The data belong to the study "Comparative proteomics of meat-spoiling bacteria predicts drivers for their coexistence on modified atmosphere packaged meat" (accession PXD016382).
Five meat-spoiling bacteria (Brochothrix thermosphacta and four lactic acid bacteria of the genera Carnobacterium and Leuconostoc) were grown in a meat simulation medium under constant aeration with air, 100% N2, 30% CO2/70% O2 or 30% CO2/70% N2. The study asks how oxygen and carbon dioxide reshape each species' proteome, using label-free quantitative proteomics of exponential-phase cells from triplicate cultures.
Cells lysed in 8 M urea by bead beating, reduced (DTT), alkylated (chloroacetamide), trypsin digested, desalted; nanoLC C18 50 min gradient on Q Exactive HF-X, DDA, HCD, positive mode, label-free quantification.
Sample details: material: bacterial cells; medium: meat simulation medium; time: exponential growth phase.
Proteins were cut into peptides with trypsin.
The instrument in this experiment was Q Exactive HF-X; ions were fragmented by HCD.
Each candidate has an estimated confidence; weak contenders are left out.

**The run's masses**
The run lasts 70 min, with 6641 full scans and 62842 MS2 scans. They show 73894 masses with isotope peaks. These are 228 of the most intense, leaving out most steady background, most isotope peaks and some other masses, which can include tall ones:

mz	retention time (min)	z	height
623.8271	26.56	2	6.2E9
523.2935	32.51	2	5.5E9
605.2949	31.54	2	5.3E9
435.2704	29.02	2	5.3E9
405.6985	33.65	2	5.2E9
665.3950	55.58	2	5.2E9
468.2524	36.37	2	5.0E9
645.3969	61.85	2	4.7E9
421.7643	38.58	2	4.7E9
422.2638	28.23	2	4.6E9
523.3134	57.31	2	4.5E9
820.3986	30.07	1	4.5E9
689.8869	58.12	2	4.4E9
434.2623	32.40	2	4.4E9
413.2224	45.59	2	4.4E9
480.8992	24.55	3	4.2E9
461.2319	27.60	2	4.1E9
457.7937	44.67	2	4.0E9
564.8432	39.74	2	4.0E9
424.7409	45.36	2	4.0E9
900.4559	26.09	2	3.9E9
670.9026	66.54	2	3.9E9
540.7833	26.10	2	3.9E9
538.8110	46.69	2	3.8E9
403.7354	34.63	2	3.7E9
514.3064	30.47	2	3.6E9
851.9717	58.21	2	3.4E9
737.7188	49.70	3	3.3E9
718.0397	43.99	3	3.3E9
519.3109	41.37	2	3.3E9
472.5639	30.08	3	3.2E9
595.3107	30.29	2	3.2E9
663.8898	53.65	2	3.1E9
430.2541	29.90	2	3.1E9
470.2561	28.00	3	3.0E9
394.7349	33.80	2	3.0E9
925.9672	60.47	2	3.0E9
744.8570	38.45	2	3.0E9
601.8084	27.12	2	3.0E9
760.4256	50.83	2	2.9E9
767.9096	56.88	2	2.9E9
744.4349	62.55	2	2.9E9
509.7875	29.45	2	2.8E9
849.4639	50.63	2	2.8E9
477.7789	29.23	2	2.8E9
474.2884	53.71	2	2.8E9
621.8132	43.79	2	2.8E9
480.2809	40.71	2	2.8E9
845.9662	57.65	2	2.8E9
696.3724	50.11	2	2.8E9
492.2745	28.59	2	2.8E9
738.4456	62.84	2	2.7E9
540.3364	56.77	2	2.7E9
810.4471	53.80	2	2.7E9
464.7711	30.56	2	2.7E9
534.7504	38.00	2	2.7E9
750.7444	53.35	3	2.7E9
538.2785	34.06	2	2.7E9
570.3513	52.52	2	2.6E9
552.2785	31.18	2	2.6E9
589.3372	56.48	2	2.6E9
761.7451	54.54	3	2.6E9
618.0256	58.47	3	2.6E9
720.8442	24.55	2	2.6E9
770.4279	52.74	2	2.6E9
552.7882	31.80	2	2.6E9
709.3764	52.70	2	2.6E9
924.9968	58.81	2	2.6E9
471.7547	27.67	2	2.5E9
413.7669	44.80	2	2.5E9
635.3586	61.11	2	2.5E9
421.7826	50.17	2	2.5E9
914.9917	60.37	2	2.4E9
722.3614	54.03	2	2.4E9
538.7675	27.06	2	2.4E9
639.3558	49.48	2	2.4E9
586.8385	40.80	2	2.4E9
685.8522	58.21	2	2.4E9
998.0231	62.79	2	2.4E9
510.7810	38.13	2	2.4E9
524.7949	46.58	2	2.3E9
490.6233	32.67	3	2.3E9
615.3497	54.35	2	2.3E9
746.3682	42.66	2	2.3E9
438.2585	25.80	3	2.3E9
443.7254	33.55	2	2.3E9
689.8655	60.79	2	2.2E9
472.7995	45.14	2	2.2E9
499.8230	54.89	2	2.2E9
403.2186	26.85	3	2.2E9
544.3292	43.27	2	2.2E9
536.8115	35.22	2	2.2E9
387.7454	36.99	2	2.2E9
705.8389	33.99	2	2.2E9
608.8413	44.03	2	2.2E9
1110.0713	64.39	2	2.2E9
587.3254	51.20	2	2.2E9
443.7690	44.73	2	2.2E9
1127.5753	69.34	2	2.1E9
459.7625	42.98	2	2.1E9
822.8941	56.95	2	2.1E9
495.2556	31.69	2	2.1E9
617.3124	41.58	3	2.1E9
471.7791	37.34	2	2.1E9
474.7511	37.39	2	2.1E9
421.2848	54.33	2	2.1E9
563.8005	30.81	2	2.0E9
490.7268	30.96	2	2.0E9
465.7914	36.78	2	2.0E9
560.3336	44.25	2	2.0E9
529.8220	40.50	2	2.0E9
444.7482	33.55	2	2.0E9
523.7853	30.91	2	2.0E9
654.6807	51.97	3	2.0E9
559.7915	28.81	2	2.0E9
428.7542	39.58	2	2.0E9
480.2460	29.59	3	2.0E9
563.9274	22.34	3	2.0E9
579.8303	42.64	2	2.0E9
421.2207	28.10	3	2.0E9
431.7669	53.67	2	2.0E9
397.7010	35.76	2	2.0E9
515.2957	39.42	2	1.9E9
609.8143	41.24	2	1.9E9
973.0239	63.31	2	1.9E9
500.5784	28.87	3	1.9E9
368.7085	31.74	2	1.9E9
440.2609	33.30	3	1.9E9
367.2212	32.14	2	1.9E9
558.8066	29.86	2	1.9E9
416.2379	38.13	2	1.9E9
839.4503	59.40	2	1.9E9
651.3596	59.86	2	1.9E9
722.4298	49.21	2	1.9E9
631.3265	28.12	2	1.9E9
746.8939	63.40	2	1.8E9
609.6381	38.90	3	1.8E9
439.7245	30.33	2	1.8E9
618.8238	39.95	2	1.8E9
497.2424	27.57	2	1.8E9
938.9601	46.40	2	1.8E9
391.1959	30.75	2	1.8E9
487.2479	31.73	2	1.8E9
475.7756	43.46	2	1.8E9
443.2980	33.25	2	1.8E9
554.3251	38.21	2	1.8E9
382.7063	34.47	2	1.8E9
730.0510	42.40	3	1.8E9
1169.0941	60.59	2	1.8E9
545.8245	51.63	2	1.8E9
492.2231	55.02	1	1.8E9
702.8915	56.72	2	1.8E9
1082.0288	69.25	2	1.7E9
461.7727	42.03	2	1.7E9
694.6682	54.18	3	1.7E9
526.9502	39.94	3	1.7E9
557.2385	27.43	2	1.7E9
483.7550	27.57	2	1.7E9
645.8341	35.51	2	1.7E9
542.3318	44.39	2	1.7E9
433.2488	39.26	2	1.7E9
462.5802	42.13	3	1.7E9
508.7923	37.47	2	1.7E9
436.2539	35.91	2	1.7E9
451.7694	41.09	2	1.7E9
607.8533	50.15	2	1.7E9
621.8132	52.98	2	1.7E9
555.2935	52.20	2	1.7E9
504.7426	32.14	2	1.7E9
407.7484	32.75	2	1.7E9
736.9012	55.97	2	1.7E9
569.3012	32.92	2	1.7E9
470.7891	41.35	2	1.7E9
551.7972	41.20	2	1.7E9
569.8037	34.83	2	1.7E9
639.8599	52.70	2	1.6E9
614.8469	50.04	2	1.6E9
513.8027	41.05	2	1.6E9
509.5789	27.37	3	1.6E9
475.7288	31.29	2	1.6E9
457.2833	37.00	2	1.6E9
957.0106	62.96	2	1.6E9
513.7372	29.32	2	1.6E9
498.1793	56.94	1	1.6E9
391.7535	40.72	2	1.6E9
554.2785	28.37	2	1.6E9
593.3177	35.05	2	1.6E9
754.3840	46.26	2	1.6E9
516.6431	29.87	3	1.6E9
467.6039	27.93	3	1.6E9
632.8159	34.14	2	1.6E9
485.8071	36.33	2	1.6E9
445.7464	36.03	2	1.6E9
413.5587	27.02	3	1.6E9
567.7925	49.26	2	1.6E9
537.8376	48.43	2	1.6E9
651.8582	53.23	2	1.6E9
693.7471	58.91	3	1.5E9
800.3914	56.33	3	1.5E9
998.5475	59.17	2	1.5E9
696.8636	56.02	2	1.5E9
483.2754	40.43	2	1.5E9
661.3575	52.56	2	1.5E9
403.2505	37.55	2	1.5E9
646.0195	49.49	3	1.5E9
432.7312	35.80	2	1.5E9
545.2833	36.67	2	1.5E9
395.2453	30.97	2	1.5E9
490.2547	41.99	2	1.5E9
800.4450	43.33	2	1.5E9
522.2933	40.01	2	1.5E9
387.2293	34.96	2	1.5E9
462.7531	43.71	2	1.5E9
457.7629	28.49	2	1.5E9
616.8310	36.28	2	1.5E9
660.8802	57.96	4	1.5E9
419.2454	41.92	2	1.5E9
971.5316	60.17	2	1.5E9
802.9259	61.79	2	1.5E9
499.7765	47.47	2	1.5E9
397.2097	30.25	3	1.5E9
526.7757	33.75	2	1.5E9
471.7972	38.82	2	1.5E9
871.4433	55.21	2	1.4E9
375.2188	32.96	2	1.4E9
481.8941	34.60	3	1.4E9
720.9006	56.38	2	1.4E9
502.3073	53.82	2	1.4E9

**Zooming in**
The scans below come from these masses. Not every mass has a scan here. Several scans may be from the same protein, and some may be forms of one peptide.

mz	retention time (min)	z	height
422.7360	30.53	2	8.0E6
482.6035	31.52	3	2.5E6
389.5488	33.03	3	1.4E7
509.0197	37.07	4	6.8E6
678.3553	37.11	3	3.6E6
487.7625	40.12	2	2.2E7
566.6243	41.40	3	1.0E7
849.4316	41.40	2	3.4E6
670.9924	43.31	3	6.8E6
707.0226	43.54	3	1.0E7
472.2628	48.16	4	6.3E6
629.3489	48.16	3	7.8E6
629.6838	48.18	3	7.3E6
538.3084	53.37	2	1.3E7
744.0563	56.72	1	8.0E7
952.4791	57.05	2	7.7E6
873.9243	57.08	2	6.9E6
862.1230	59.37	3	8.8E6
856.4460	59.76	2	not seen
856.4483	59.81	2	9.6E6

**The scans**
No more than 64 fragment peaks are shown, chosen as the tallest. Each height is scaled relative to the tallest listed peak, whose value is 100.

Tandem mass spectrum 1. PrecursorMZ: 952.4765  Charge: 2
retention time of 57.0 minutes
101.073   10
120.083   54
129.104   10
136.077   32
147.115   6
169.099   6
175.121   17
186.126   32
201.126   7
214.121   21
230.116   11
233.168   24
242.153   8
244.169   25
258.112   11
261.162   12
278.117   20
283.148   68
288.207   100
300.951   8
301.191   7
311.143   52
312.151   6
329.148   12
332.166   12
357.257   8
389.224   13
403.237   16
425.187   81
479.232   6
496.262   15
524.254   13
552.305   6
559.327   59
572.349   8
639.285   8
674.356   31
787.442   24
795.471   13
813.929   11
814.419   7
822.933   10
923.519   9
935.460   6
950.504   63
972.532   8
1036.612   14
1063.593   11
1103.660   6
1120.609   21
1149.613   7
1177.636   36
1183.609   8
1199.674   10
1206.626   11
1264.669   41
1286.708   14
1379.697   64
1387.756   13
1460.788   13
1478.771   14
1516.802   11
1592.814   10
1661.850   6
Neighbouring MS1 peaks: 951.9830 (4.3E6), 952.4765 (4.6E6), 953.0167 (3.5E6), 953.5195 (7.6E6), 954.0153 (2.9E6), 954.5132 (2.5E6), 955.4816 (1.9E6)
Annotated peaks:
175.121 y1+
288.207 y2+
403.237 y3+
559.327 y5+
674.356 y6+
787.442 y7+
950.504 y8+
1063.593 y9+
1120.609 y10+
1177.636 y11+
1264.669 y12+
1379.697 y13+
1478.771 y14+
1592.814 y15+
311.143 b2+
425.187 b3+
524.254 b4+
639.285 b5+
283.148 a2+
496.262 a4+
186.126 int(NV-CO)
214.121 int(NV)
278.117 int(YN)
329.148 int(NVD)
120.083 F immonium
136.077 Y immonium
Call: FYNVDSGGIYIDGVDIR at M+1, probability 99%

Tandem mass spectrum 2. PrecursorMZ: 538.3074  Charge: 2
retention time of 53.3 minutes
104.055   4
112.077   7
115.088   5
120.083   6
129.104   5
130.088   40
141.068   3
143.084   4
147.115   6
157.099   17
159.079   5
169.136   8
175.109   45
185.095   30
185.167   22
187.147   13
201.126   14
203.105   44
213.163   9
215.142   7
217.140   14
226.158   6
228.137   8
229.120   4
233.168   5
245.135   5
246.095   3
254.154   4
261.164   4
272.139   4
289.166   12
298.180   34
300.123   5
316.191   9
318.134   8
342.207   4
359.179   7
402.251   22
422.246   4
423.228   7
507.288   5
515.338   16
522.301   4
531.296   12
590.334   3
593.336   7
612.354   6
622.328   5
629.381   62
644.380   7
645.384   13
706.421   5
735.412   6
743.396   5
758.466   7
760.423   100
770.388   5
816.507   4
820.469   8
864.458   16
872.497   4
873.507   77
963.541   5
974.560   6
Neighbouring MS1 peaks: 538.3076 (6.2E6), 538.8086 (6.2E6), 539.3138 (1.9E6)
Annotated peaks:
289.166 y2+
402.251 y3+
515.338 y4+
629.381 y5+
760.423 y6+
873.507 y7+
974.560 y8+
203.105 b2+
316.191 b3+
272.139 y2-NH3+
612.354 y5-NH3+
743.396 y6-NH3+
185.095 b2-H2O+
298.180 b3-H2O+
175.109 a2+
187.147 int(TI-CO)
215.142 int(TI)
217.140 int(IM-CO)
228.137 int(NL)
245.135 int(IM)
246.095 int(MN)
359.179 int(IMN)
104.055 M immonium
Call: TTIMNLLNR, probability 99%

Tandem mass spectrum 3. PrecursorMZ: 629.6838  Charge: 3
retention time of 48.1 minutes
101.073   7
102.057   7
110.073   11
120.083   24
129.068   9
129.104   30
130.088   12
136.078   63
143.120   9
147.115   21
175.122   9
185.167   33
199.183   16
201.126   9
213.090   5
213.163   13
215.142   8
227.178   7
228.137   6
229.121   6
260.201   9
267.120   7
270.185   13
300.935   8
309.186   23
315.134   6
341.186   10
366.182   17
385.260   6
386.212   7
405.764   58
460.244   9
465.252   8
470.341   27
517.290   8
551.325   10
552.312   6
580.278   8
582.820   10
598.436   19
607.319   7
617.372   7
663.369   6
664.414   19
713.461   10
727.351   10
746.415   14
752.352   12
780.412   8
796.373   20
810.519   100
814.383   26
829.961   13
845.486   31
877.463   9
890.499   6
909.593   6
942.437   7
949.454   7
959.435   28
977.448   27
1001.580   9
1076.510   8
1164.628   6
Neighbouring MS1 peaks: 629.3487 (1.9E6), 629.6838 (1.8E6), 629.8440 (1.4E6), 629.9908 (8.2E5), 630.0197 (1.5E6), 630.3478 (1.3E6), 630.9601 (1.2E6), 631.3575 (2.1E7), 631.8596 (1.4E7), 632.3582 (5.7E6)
Annotated peaks:
147.115 y1+
260.201 y2+
470.341 y4+
598.436 y5+
713.461 y6+
810.519 y7+
405.764 y7++
909.593 y8+
229.121 b2+
366.182 b3+
465.252 b4+
580.278 b5+
727.351 b6+
814.383 b7+
977.448 b8+
1076.510 b9+
129.104 y1-H2O+
130.088 y1-NH3+
796.373 b7-H2O+
959.435 b8-H2O+
201.126 a2+
949.454 a8+
199.183 int(IL-CO)
213.090 int(PD)
227.178 int(IL)
341.186 int(PDK)
551.325 int(PDKPI)
664.414 int(PDKPIL)
110.073 H immonium
120.083 F immonium
136.078 Y immonium
Call: LDHVDFSYVPDKPILK at M+1, probability 99%

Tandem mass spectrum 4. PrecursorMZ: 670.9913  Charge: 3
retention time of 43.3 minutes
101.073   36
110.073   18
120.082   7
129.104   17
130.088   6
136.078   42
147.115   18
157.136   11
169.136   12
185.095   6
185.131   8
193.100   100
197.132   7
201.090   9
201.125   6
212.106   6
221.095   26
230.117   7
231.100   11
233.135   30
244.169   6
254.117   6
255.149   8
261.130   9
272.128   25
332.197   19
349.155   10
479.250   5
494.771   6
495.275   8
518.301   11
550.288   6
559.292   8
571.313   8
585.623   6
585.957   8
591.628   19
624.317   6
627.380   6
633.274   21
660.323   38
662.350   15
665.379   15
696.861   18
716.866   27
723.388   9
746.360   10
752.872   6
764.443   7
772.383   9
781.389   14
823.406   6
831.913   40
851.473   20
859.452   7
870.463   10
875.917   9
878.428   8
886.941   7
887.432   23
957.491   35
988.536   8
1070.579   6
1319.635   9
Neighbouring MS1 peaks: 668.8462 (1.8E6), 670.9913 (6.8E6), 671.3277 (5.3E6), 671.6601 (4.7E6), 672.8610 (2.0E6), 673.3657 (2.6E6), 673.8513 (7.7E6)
Annotated peaks:
147.115 y1+
332.197 y3+
518.301 y5+
764.443 y7+
851.473 y8+
988.536 y9+
494.771 y9++
559.292 y10++
1319.635 y12+
660.323 y12++
716.866 y13++
781.389 y14++
831.913 y15++
221.095 b2+
349.155 b3+
129.104 y1-H2O+
130.088 y1-NH3+
550.288 y10-H2O++
772.383 y14-H2O++
823.406 y15-NH3++
886.941 y16-H2O++
887.432 y16-NH3++
193.100 a2+
201.125 int(IS)
212.106 int(QT-H2O)
230.117 int(QT)
231.100 int(TE)
101.073 Q immonium
110.073 H immonium
120.082 F immonium
136.078 Y immonium
Call: GYQTEISDEHSVFSVGQK, probability 99%

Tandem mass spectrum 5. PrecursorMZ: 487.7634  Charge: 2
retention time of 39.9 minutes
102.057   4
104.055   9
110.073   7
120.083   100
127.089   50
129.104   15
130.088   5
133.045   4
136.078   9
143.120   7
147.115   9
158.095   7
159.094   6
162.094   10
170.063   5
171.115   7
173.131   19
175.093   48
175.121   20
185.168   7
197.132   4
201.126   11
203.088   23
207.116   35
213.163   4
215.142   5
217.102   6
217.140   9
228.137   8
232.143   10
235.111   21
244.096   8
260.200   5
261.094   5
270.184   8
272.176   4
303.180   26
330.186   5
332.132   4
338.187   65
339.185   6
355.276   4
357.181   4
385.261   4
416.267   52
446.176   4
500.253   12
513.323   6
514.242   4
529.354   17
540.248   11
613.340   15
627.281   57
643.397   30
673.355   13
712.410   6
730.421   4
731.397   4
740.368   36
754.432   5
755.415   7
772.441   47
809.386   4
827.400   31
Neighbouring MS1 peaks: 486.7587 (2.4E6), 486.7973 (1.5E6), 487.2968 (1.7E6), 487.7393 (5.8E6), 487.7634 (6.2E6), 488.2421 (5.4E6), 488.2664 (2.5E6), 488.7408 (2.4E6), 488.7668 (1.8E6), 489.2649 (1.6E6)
Annotated peaks:
175.121 y1+
232.143 y2+
303.180 y3+
416.267 y4+
529.354 y5+
643.397 y6+
772.441 y7+
203.088 b2+
332.132 b3+
446.176 b4+
158.095 y1-NH3+
754.432 y7-H2O+
755.415 y7-NH3+
175.093 a2+
357.181 int(ENI)
102.057 E immonium
104.055 M immonium
Call: AMENIIAGR, probability 99%

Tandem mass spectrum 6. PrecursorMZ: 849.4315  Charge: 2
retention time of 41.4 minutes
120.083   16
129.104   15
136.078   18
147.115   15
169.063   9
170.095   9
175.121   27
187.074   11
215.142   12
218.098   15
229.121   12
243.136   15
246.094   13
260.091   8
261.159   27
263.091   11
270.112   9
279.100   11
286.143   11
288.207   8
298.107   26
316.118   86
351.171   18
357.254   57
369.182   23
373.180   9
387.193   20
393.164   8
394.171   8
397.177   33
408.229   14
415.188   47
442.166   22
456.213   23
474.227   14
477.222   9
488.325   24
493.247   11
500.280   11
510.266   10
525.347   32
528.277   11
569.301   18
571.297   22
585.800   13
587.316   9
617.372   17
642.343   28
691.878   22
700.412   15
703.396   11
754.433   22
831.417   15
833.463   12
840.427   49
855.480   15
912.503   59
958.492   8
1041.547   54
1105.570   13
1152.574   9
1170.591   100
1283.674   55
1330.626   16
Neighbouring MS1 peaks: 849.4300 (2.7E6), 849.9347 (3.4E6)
Annotated peaks:
175.121 y1+
288.207 y2+
488.325 y4+
617.372 y5+
754.433 y6+
855.480 y7+
912.503 y8+
1041.547 y9+
1170.591 y10+
585.800 y10++
1283.674 y11+
642.343 y11++
691.878 y12++
187.074 b2+
316.118 b3+
415.188 b4+
528.277 b5+
1152.574 y10-H2O+
169.063 b2-H2O+
298.107 b3-H2O+
397.177 b4-H2O+
510.266 b5-H2O+
387.193 a4+
500.280 a5+
840.427 p-H2O++
215.142 int(IE-CO)
229.121 int(EV)
243.136 int(IE)
286.143 int(GEV)
Call: EGEVIEEGTHESLLR, probability 99%

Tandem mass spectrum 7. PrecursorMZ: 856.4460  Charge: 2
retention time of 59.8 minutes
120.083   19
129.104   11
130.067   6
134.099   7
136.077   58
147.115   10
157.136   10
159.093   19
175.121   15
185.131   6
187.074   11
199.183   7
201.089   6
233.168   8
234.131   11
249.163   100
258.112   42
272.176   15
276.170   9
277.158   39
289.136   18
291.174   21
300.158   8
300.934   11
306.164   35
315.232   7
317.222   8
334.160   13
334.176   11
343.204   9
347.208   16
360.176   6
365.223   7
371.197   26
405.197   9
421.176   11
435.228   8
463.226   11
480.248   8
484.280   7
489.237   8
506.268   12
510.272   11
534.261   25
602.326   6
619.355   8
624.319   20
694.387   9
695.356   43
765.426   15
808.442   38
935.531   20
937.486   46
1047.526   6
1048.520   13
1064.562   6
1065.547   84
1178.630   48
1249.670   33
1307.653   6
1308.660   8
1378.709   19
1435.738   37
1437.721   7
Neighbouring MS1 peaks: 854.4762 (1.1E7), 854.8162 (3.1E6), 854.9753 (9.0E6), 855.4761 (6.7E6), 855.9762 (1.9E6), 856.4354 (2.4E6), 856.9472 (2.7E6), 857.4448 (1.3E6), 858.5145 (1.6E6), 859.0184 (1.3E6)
Annotated peaks:
175.121 y1+
276.170 y2+
347.208 y3+
510.272 y4+
624.319 y5+
695.356 y6+
808.442 y7+
937.486 y8+
1065.547 y9+
1178.630 y10+
1249.670 y11+
1378.709 y12+
1435.738 y13+
277.158 b2+
463.226 b4+
534.261 b5+
1047.526 y9-H2O+
1048.520 y9-NH3+
249.163 a2+
435.228 a4+
506.268 a5+
157.136 int(AI-CO)
185.131 int(AI)
187.074 int(GE)
201.089 int(EA)
258.112 int(QE)
300.158 int(IGE)
371.197 int(IQE)
484.280 int(IQEL)
136.077 Y immonium
Call: YIGEAIQELANYATR, probability 99%

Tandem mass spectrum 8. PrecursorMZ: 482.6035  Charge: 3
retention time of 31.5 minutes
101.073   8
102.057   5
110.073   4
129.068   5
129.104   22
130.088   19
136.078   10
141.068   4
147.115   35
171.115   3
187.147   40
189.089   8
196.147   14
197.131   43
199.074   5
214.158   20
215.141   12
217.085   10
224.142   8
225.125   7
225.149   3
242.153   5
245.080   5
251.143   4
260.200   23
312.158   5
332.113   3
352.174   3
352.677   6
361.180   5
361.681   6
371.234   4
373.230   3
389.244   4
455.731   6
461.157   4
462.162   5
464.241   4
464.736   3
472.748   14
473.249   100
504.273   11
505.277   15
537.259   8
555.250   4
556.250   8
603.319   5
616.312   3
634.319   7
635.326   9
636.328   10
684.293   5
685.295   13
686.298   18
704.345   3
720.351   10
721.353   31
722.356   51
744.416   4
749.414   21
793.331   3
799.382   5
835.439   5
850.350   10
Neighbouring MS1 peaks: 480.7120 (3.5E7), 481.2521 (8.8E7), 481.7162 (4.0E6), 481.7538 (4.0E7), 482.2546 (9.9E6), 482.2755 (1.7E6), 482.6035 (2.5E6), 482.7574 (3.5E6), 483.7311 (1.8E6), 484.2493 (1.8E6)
Annotated peaks:
147.115 y1+
225.125 y5++
603.319 y7+
744.416 b7+
130.088 y1-NH3+
Call: KGQM(ox)VALVGPTGSGK, probability 90%

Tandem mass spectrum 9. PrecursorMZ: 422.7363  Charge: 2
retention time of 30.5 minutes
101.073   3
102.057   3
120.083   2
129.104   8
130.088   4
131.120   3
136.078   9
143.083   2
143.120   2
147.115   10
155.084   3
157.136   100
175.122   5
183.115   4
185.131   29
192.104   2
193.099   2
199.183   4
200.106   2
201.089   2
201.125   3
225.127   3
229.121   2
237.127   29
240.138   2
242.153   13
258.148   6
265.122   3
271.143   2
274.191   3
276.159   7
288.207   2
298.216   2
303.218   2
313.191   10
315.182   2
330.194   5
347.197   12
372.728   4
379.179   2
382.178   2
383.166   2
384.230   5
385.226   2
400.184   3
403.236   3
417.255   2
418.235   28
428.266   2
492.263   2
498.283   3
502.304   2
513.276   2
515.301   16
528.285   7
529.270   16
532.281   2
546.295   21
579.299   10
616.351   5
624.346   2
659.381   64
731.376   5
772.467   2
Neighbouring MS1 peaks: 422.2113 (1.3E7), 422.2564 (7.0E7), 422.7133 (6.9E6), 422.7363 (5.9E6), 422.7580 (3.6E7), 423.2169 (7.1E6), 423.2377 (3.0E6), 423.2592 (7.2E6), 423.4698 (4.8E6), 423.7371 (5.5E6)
Annotated peaks:
175.122 y1+
288.207 y2+
403.236 y3+
502.304 y4+
616.351 y5+
731.376 y6+
229.121 b2+
385.226 y3-H2O+
201.125 a2+
Call: IDNVDIR, probability 45% / IDNVDLR, probability 45%
The sequence fits with Ile and with Leu.

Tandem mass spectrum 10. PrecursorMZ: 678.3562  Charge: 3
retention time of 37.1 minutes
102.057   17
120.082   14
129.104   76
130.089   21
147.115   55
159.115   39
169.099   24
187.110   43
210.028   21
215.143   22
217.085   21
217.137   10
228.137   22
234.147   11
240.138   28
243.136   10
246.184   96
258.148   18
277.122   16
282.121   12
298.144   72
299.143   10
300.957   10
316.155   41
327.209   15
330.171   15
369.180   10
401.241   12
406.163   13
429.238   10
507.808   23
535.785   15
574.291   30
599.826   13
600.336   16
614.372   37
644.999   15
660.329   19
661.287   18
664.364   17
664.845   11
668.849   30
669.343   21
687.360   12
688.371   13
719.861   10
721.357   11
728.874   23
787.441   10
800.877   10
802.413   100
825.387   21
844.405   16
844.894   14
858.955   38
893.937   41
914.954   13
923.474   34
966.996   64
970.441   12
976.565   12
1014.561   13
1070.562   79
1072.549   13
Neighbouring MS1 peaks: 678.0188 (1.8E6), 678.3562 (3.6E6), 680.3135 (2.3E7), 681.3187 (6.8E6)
Annotated peaks:
147.115 y1+
246.184 y2+
614.372 y5+
1070.562 y9+
535.785 y9++
728.874 y12++
802.413 y13++
858.955 y14++
923.474 y15++
966.996 y16++
644.999 y16+++
187.110 b2+
316.155 b3+
429.238 b4+
893.937 b15++
129.104 y1-H2O+
130.089 y1-NH3+
169.099 b2-H2O+
298.144 b3-H2O+
159.115 a2+
215.143 int(EI-CO)
217.085 int(SE)
240.138 int(EK-H2O)
243.136 int(EI)
258.148 int(EK)
277.122 int(FE)
330.171 int(SEI)
406.163 int(FEE)
102.057 E immonium
120.082 F immonium
Call: VSEIFEEKPETERPDVK at M+1, probability 99%

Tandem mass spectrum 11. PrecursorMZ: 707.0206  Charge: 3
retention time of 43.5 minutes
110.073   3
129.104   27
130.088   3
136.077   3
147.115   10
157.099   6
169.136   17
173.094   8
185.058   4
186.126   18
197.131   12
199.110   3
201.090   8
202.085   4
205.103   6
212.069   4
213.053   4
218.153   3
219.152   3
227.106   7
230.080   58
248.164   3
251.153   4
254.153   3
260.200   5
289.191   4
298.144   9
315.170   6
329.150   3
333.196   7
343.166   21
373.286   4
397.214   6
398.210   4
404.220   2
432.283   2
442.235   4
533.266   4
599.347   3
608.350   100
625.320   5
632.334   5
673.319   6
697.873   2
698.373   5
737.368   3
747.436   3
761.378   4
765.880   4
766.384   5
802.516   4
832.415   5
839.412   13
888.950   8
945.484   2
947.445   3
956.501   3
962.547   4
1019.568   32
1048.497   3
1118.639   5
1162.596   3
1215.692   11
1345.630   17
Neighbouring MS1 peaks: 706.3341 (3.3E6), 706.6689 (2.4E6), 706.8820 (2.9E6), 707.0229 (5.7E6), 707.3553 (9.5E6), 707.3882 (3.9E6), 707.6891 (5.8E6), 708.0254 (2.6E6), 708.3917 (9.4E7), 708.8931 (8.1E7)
Annotated peaks:
147.115 y1+
218.153 y2+
289.191 y3+
404.220 y4+
533.266 y5+
632.334 y6+
761.378 y7+
832.415 y8+
947.445 y9+
1048.497 y10+
1345.630 y13+
673.319 y13++
737.368 y14++
765.880 y15++
839.412 y16++
888.950 y17++
945.484 y18++
230.080 b2+
343.166 b3+
442.235 b4+
129.104 y1-H2O+
130.088 y1-NH3+
212.069 b2-H2O+
213.053 b2-NH3+
202.085 a2+
315.170 a3+
298.144 int(PEA)
333.196 int(FGK)
766.384 y15++ M+1
Call: DNIVFGKPEATDAEVEDAAK, probability 99%

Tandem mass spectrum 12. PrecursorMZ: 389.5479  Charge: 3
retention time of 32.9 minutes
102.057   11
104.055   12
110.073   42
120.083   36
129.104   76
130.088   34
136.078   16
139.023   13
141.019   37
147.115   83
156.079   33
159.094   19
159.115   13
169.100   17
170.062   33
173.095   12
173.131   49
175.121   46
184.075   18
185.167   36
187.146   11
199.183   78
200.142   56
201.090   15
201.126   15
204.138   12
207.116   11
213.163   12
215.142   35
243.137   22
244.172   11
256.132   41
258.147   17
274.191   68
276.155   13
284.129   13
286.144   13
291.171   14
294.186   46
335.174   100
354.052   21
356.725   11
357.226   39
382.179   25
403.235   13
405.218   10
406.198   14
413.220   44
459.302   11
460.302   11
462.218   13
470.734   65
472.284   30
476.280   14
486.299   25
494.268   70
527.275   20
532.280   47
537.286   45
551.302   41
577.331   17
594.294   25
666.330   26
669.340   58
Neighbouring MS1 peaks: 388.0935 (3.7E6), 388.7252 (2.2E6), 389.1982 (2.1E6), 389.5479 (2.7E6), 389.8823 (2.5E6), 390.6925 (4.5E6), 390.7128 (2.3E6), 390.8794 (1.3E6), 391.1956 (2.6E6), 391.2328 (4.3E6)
Annotated peaks:
175.121 y1+
274.191 y2+
403.235 y3+
532.280 y4+
669.340 y5+
335.174 y5++
413.220 y7++
470.734 y8++
527.275 y9++
462.218 y8-NH3++
199.183 a2+
286.144 int(IDG)
102.057 E immonium
110.073 H immonium
Call: LIDGVHEEVR, probability 99%

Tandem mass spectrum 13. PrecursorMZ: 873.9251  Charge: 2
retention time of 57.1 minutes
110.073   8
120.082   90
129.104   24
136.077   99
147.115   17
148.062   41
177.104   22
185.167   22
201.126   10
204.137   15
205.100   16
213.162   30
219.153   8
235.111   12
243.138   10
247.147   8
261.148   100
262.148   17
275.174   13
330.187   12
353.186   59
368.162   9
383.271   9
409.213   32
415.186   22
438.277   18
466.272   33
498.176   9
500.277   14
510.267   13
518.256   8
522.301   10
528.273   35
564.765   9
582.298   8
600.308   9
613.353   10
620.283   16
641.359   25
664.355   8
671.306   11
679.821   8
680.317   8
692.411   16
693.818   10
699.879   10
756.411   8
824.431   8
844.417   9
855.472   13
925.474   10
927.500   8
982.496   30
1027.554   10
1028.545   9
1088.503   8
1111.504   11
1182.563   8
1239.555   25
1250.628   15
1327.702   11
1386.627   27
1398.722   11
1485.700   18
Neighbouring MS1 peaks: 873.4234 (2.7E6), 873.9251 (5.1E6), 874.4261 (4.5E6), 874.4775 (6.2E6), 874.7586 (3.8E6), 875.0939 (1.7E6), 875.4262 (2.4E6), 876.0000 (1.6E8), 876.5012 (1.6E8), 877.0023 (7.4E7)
Annotated peaks:
148.062 y1+
261.148 y2+
205.100 b2+
368.162 b3+
1111.504 b9+
1239.555 b10+
620.283 b10++
1386.627 b11+
693.818 b11++
1485.700 b12+
243.138 y2-H2O+
177.104 a2+
185.167 int(VL-CO)
213.162 int(VL)
219.153 int(FV-CO)
247.147 int(FV)
110.073 H immonium
120.082 F immonium
136.077 Y immonium
Call: GFYSELYHNQFVLE at M+1, probability 99%

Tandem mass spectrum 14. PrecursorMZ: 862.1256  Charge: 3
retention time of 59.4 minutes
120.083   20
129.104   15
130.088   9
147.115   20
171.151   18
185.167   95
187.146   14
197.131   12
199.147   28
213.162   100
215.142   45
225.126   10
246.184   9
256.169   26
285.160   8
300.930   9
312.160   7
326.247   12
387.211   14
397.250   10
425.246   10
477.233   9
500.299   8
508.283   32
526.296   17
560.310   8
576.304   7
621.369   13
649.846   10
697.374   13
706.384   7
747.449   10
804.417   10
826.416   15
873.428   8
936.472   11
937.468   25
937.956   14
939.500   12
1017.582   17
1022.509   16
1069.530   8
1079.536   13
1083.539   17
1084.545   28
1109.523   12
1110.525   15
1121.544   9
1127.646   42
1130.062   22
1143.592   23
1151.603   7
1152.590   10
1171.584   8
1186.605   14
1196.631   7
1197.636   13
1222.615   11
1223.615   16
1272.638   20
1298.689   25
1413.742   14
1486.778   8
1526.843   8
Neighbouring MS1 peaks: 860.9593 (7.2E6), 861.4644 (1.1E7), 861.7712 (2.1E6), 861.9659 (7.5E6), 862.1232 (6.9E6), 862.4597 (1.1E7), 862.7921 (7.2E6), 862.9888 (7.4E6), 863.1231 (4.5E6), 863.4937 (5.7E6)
Annotated peaks:
147.115 y1+
246.184 y2+
560.310 y5+
697.374 y6+
826.416 y7+
939.500 y8+
1143.592 y10+
1272.638 y11+
1486.778 y13+
1022.509 y18++
1079.536 y19++
1130.062 y20++
1186.605 y21++
213.162 b2+
326.247 b3+
129.104 y1-H2O+
130.088 y1-NH3+
1121.544 y20-NH3++
185.167 a2+
187.146 int(IT-CO)
197.131 int(IT-H2O)
215.142 int(IT)
285.160 int(NGL)
120.083 F immonium
Call: IVITNGLEEETIEGFIEHNEAVK, probability 99%

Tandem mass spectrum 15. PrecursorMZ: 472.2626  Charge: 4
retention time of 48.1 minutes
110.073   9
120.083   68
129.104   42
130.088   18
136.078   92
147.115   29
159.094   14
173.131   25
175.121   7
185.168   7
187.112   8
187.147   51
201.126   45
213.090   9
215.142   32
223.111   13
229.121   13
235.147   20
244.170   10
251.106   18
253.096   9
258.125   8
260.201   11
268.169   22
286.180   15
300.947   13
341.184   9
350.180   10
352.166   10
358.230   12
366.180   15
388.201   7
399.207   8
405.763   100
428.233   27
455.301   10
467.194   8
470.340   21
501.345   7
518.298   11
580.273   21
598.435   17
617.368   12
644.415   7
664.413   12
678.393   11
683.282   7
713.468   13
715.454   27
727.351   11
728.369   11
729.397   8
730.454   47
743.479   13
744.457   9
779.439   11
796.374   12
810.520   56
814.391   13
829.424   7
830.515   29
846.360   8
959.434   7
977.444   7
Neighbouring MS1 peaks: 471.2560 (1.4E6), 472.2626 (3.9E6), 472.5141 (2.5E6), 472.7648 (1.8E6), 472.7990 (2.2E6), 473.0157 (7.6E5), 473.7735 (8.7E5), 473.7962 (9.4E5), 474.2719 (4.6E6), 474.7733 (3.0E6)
Annotated peaks:
147.115 y1+
260.201 y2+
187.147 y3++
470.340 y4+
598.435 y5+
713.468 y6+
810.520 y7+
405.763 y7++
455.301 y8++
229.121 b2+
366.180 b3+
580.273 b5+
727.351 b6+
814.391 b7+
977.444 b8+
129.104 y1-H2O+
130.088 y1-NH3+
796.374 b7-H2O+
959.434 b8-H2O+
201.126 a2+
213.090 int(PD)
223.111 int(SY-CO)
251.106 int(SY)
253.096 int(DH)
341.184 int(PDK)
352.166 int(DHV)
467.194 int(DHVD)
664.413 int(PDKPIL)
110.073 H immonium
120.083 F immonium
136.078 Y immonium
Call: LDHVDFSYVPDKPILK, probability 99%

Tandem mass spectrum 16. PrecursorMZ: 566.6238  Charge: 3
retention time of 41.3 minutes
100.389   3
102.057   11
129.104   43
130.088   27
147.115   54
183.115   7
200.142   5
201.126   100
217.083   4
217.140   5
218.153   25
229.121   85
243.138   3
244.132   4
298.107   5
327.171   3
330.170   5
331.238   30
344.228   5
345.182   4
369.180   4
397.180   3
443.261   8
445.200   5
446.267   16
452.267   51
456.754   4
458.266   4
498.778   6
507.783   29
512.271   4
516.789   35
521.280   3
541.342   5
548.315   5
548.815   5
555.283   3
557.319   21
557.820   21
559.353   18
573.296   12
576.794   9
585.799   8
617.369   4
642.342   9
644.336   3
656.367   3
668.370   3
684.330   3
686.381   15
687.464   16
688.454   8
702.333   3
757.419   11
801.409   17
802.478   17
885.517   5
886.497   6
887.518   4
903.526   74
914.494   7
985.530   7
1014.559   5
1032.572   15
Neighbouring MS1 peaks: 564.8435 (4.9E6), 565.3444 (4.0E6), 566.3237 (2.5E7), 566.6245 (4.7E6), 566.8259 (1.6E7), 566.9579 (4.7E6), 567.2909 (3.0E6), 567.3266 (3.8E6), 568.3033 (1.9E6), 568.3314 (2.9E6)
The same neutral mass as scan 6, in a different charge state and at about the same time. Recurring here: that scan's y5+, y10++ and y11++.
Annotated peaks:
617.369 y5+
456.754 y8++
521.280 y9++
585.799 y10++
642.342 y11++
512.271 y9-H2O++
576.794 y10-H2O++
298.107 b3-H2O+
397.180 b4-H2O+
102.057 a1+
Call: EGEVIEEGTHESLLR, probability 90%

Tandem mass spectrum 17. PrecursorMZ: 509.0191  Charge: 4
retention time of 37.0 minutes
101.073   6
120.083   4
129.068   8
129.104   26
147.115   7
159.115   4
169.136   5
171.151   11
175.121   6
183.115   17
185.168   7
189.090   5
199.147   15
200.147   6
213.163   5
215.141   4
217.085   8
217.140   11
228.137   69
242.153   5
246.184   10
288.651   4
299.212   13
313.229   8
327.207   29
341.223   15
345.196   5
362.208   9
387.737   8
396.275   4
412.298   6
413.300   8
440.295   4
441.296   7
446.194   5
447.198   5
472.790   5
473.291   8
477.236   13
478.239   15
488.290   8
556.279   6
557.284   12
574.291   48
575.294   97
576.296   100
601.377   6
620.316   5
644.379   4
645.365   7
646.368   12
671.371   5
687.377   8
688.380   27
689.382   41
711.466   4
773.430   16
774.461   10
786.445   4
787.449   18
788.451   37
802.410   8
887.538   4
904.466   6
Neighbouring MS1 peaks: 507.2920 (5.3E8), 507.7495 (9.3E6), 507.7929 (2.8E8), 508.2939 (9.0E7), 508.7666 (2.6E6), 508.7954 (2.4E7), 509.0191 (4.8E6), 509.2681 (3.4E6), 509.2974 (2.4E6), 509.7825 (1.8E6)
Annotated peaks:
147.115 y1+
574.291 y5+
687.377 y6+
242.153 b2+
341.223 b3+
129.104 y1-H2O+
556.279 y5-H2O+
313.229 a3+
101.073 Q immonium
Call: LQVSENQTIVSM(ox)LENPSK, probability 75%

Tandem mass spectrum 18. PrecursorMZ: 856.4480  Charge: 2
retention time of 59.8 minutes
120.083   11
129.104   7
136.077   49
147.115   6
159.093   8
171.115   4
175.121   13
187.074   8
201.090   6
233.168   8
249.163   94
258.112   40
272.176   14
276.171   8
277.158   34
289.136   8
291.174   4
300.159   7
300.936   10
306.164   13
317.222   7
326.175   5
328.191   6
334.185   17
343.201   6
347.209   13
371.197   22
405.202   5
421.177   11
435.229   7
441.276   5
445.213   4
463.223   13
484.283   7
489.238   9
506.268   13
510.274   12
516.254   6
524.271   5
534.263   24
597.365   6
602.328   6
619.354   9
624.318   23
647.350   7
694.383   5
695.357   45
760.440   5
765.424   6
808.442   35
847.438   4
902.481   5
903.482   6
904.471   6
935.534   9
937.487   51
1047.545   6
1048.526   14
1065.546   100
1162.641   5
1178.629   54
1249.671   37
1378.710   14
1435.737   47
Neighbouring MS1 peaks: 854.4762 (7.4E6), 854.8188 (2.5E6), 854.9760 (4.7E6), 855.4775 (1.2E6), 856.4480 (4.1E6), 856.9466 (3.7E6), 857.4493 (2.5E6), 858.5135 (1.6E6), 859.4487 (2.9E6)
Same precursor as scan 7 and at about the same time. The peaks in common include scan 7's y6+, y7+, y8+, y9+, y10+, y11+, y12+ and y13+.
Annotated peaks:
175.121 y1+
276.171 y2+
347.209 y3+
510.274 y4+
624.318 y5+
695.357 y6+
808.442 y7+
937.487 y8+
1065.546 y9+
1178.629 y10+
1249.671 y11+
1378.710 y12+
1435.737 y13+
277.158 b2+
463.223 b4+
534.263 b5+
647.350 b6+
1047.545 y9-H2O+
1048.526 y9-NH3+
524.271 y9-H2O++
445.213 b4-H2O+
516.254 b5-H2O+
249.163 a2+
435.229 a4+
506.268 a5+
619.354 a6+
847.438 p-H2O++
171.115 int(IG)
187.074 int(GE)
201.090 int(EA)
258.112 int(QE)
300.159 int(IGE)
371.197 int(IQE)
484.283 int(IQEL)
136.077 Y immonium
Call: YIGEAIQELANYATR, probability 99%

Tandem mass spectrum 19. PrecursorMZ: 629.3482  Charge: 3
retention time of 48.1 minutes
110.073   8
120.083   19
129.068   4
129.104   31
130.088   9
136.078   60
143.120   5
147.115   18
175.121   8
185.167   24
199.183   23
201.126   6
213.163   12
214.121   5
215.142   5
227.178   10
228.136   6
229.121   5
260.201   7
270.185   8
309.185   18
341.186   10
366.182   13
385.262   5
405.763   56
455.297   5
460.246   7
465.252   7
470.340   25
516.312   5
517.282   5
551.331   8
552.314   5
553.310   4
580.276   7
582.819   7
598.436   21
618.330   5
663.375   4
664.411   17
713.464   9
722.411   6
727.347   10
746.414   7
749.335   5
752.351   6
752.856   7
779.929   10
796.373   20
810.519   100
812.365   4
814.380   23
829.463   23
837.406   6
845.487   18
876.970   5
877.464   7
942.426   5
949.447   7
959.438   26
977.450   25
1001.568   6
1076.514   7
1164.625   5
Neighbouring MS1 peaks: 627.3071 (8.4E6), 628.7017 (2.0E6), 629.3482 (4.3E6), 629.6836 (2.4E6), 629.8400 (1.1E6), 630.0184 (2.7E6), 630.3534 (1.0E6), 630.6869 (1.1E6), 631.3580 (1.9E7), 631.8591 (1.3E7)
Same neutral mass as scan 15, in a different charge state and at about the same time. The peaks in common include that scan's y1+, y2+, y4+, y5+, y6+, y7+, y7++ and y8++.
Annotated peaks:
147.115 y1+
260.201 y2+
470.340 y4+
598.436 y5+
713.464 y6+
810.519 y7+
405.763 y7++
455.297 y8++
829.463 y14++
553.310 y14+++
229.121 b2+
366.182 b3+
465.252 b4+
580.276 b5+
727.347 b6+
814.380 b7+
977.450 b8+
1076.514 b9+
129.104 y1-H2O+
130.088 y1-NH3+
796.373 b7-H2O+
959.438 b8-H2O+
201.126 a2+
199.183 int(IL-CO)
227.178 int(IL)
341.186 int(PDK)
664.411 int(PDKPIL)
110.073 H immonium
120.083 F immonium
136.078 Y immonium
Call: LDHVDFSYVPDKPILK, probability 99%

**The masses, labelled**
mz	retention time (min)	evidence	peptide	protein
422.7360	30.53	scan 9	IDNVDIR (I or L uncertain)	a variant or close relative of ABC transporter ATP-binding protein (A0AAW9JZ84)
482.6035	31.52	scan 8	KGQM(ox)VALVGPTGSGK	ABC transporter ATP-binding protein (A0AAW9JZ84)
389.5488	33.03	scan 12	LIDGVHEEVR	ABC transporter ATP-binding protein (A0AAW9JZ84)
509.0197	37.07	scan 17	LQVSENQTIVSM(ox)LENPSK (uncertain)	-
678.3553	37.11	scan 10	VSEIFEEKPETERPDVK at M+1	ABC transporter ATP-binding protein (A0AAW9JZ84)
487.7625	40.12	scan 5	AMENIIAGR	ABC transporter ATP-binding protein (A0AAW9JZ84)
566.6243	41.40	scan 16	EGEVIEEGTHESLLR	ABC transporter ATP-binding protein (A0AAW9JZ84)
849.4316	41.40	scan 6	EGEVIEEGTHESLLR	ABC transporter ATP-binding protein (A0AAW9JZ84)
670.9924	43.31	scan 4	GYQTEISDEHSVFSVGQK	ABC transporter ATP-binding protein (A0AAW9JZ84)
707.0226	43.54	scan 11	DNIVFGKPEATDAEVEDAAK	ABC transporter ATP-binding protein (A0AAW9JZ84)
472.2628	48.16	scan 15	LDHVDFSYVPDKPILK	ABC transporter ATP-binding protein (A0AAW9JZ84)
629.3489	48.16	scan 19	LDHVDFSYVPDKPILK	ABC transporter ATP-binding protein (A0AAW9JZ84)
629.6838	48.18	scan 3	LDHVDFSYVPDKPILK at M+1	ABC transporter ATP-binding protein (A0AAW9JZ84)
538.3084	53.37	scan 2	TTIMNLLNR	ABC transporter ATP-binding protein (A0AAW9JZ84)
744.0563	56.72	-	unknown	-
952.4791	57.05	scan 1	FYNVDSGGIYIDGVDIR at M+1	ABC transporter ATP-binding protein (A0AAW9JZ84)
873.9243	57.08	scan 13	GFYSELYHNQFVLE at M+1	ABC transporter ATP-binding protein (A0AAW9JZ84)
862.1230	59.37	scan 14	IVITNGLEEETIEGFIEHNEAVK	ABC transporter ATP-binding protein (A0AAW9JZ84)
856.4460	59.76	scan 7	YIGEAIQELANYATR	ABC transporter ATP-binding protein (A0AAW9JZ84)
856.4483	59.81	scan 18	YIGEAIQELANYATR	ABC transporter ATP-binding protein (A0AAW9JZ84)

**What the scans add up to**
- Scans 1, 2, 3, 4, 5, 6, 7, 8, 9, 10, 11, 12, 13, 14, 15, 16, 18 and 19: 14 peptides of ABC transporter ATP-binding protein (RAK27_02125, A0AAW9JZ84) or of its close relatives.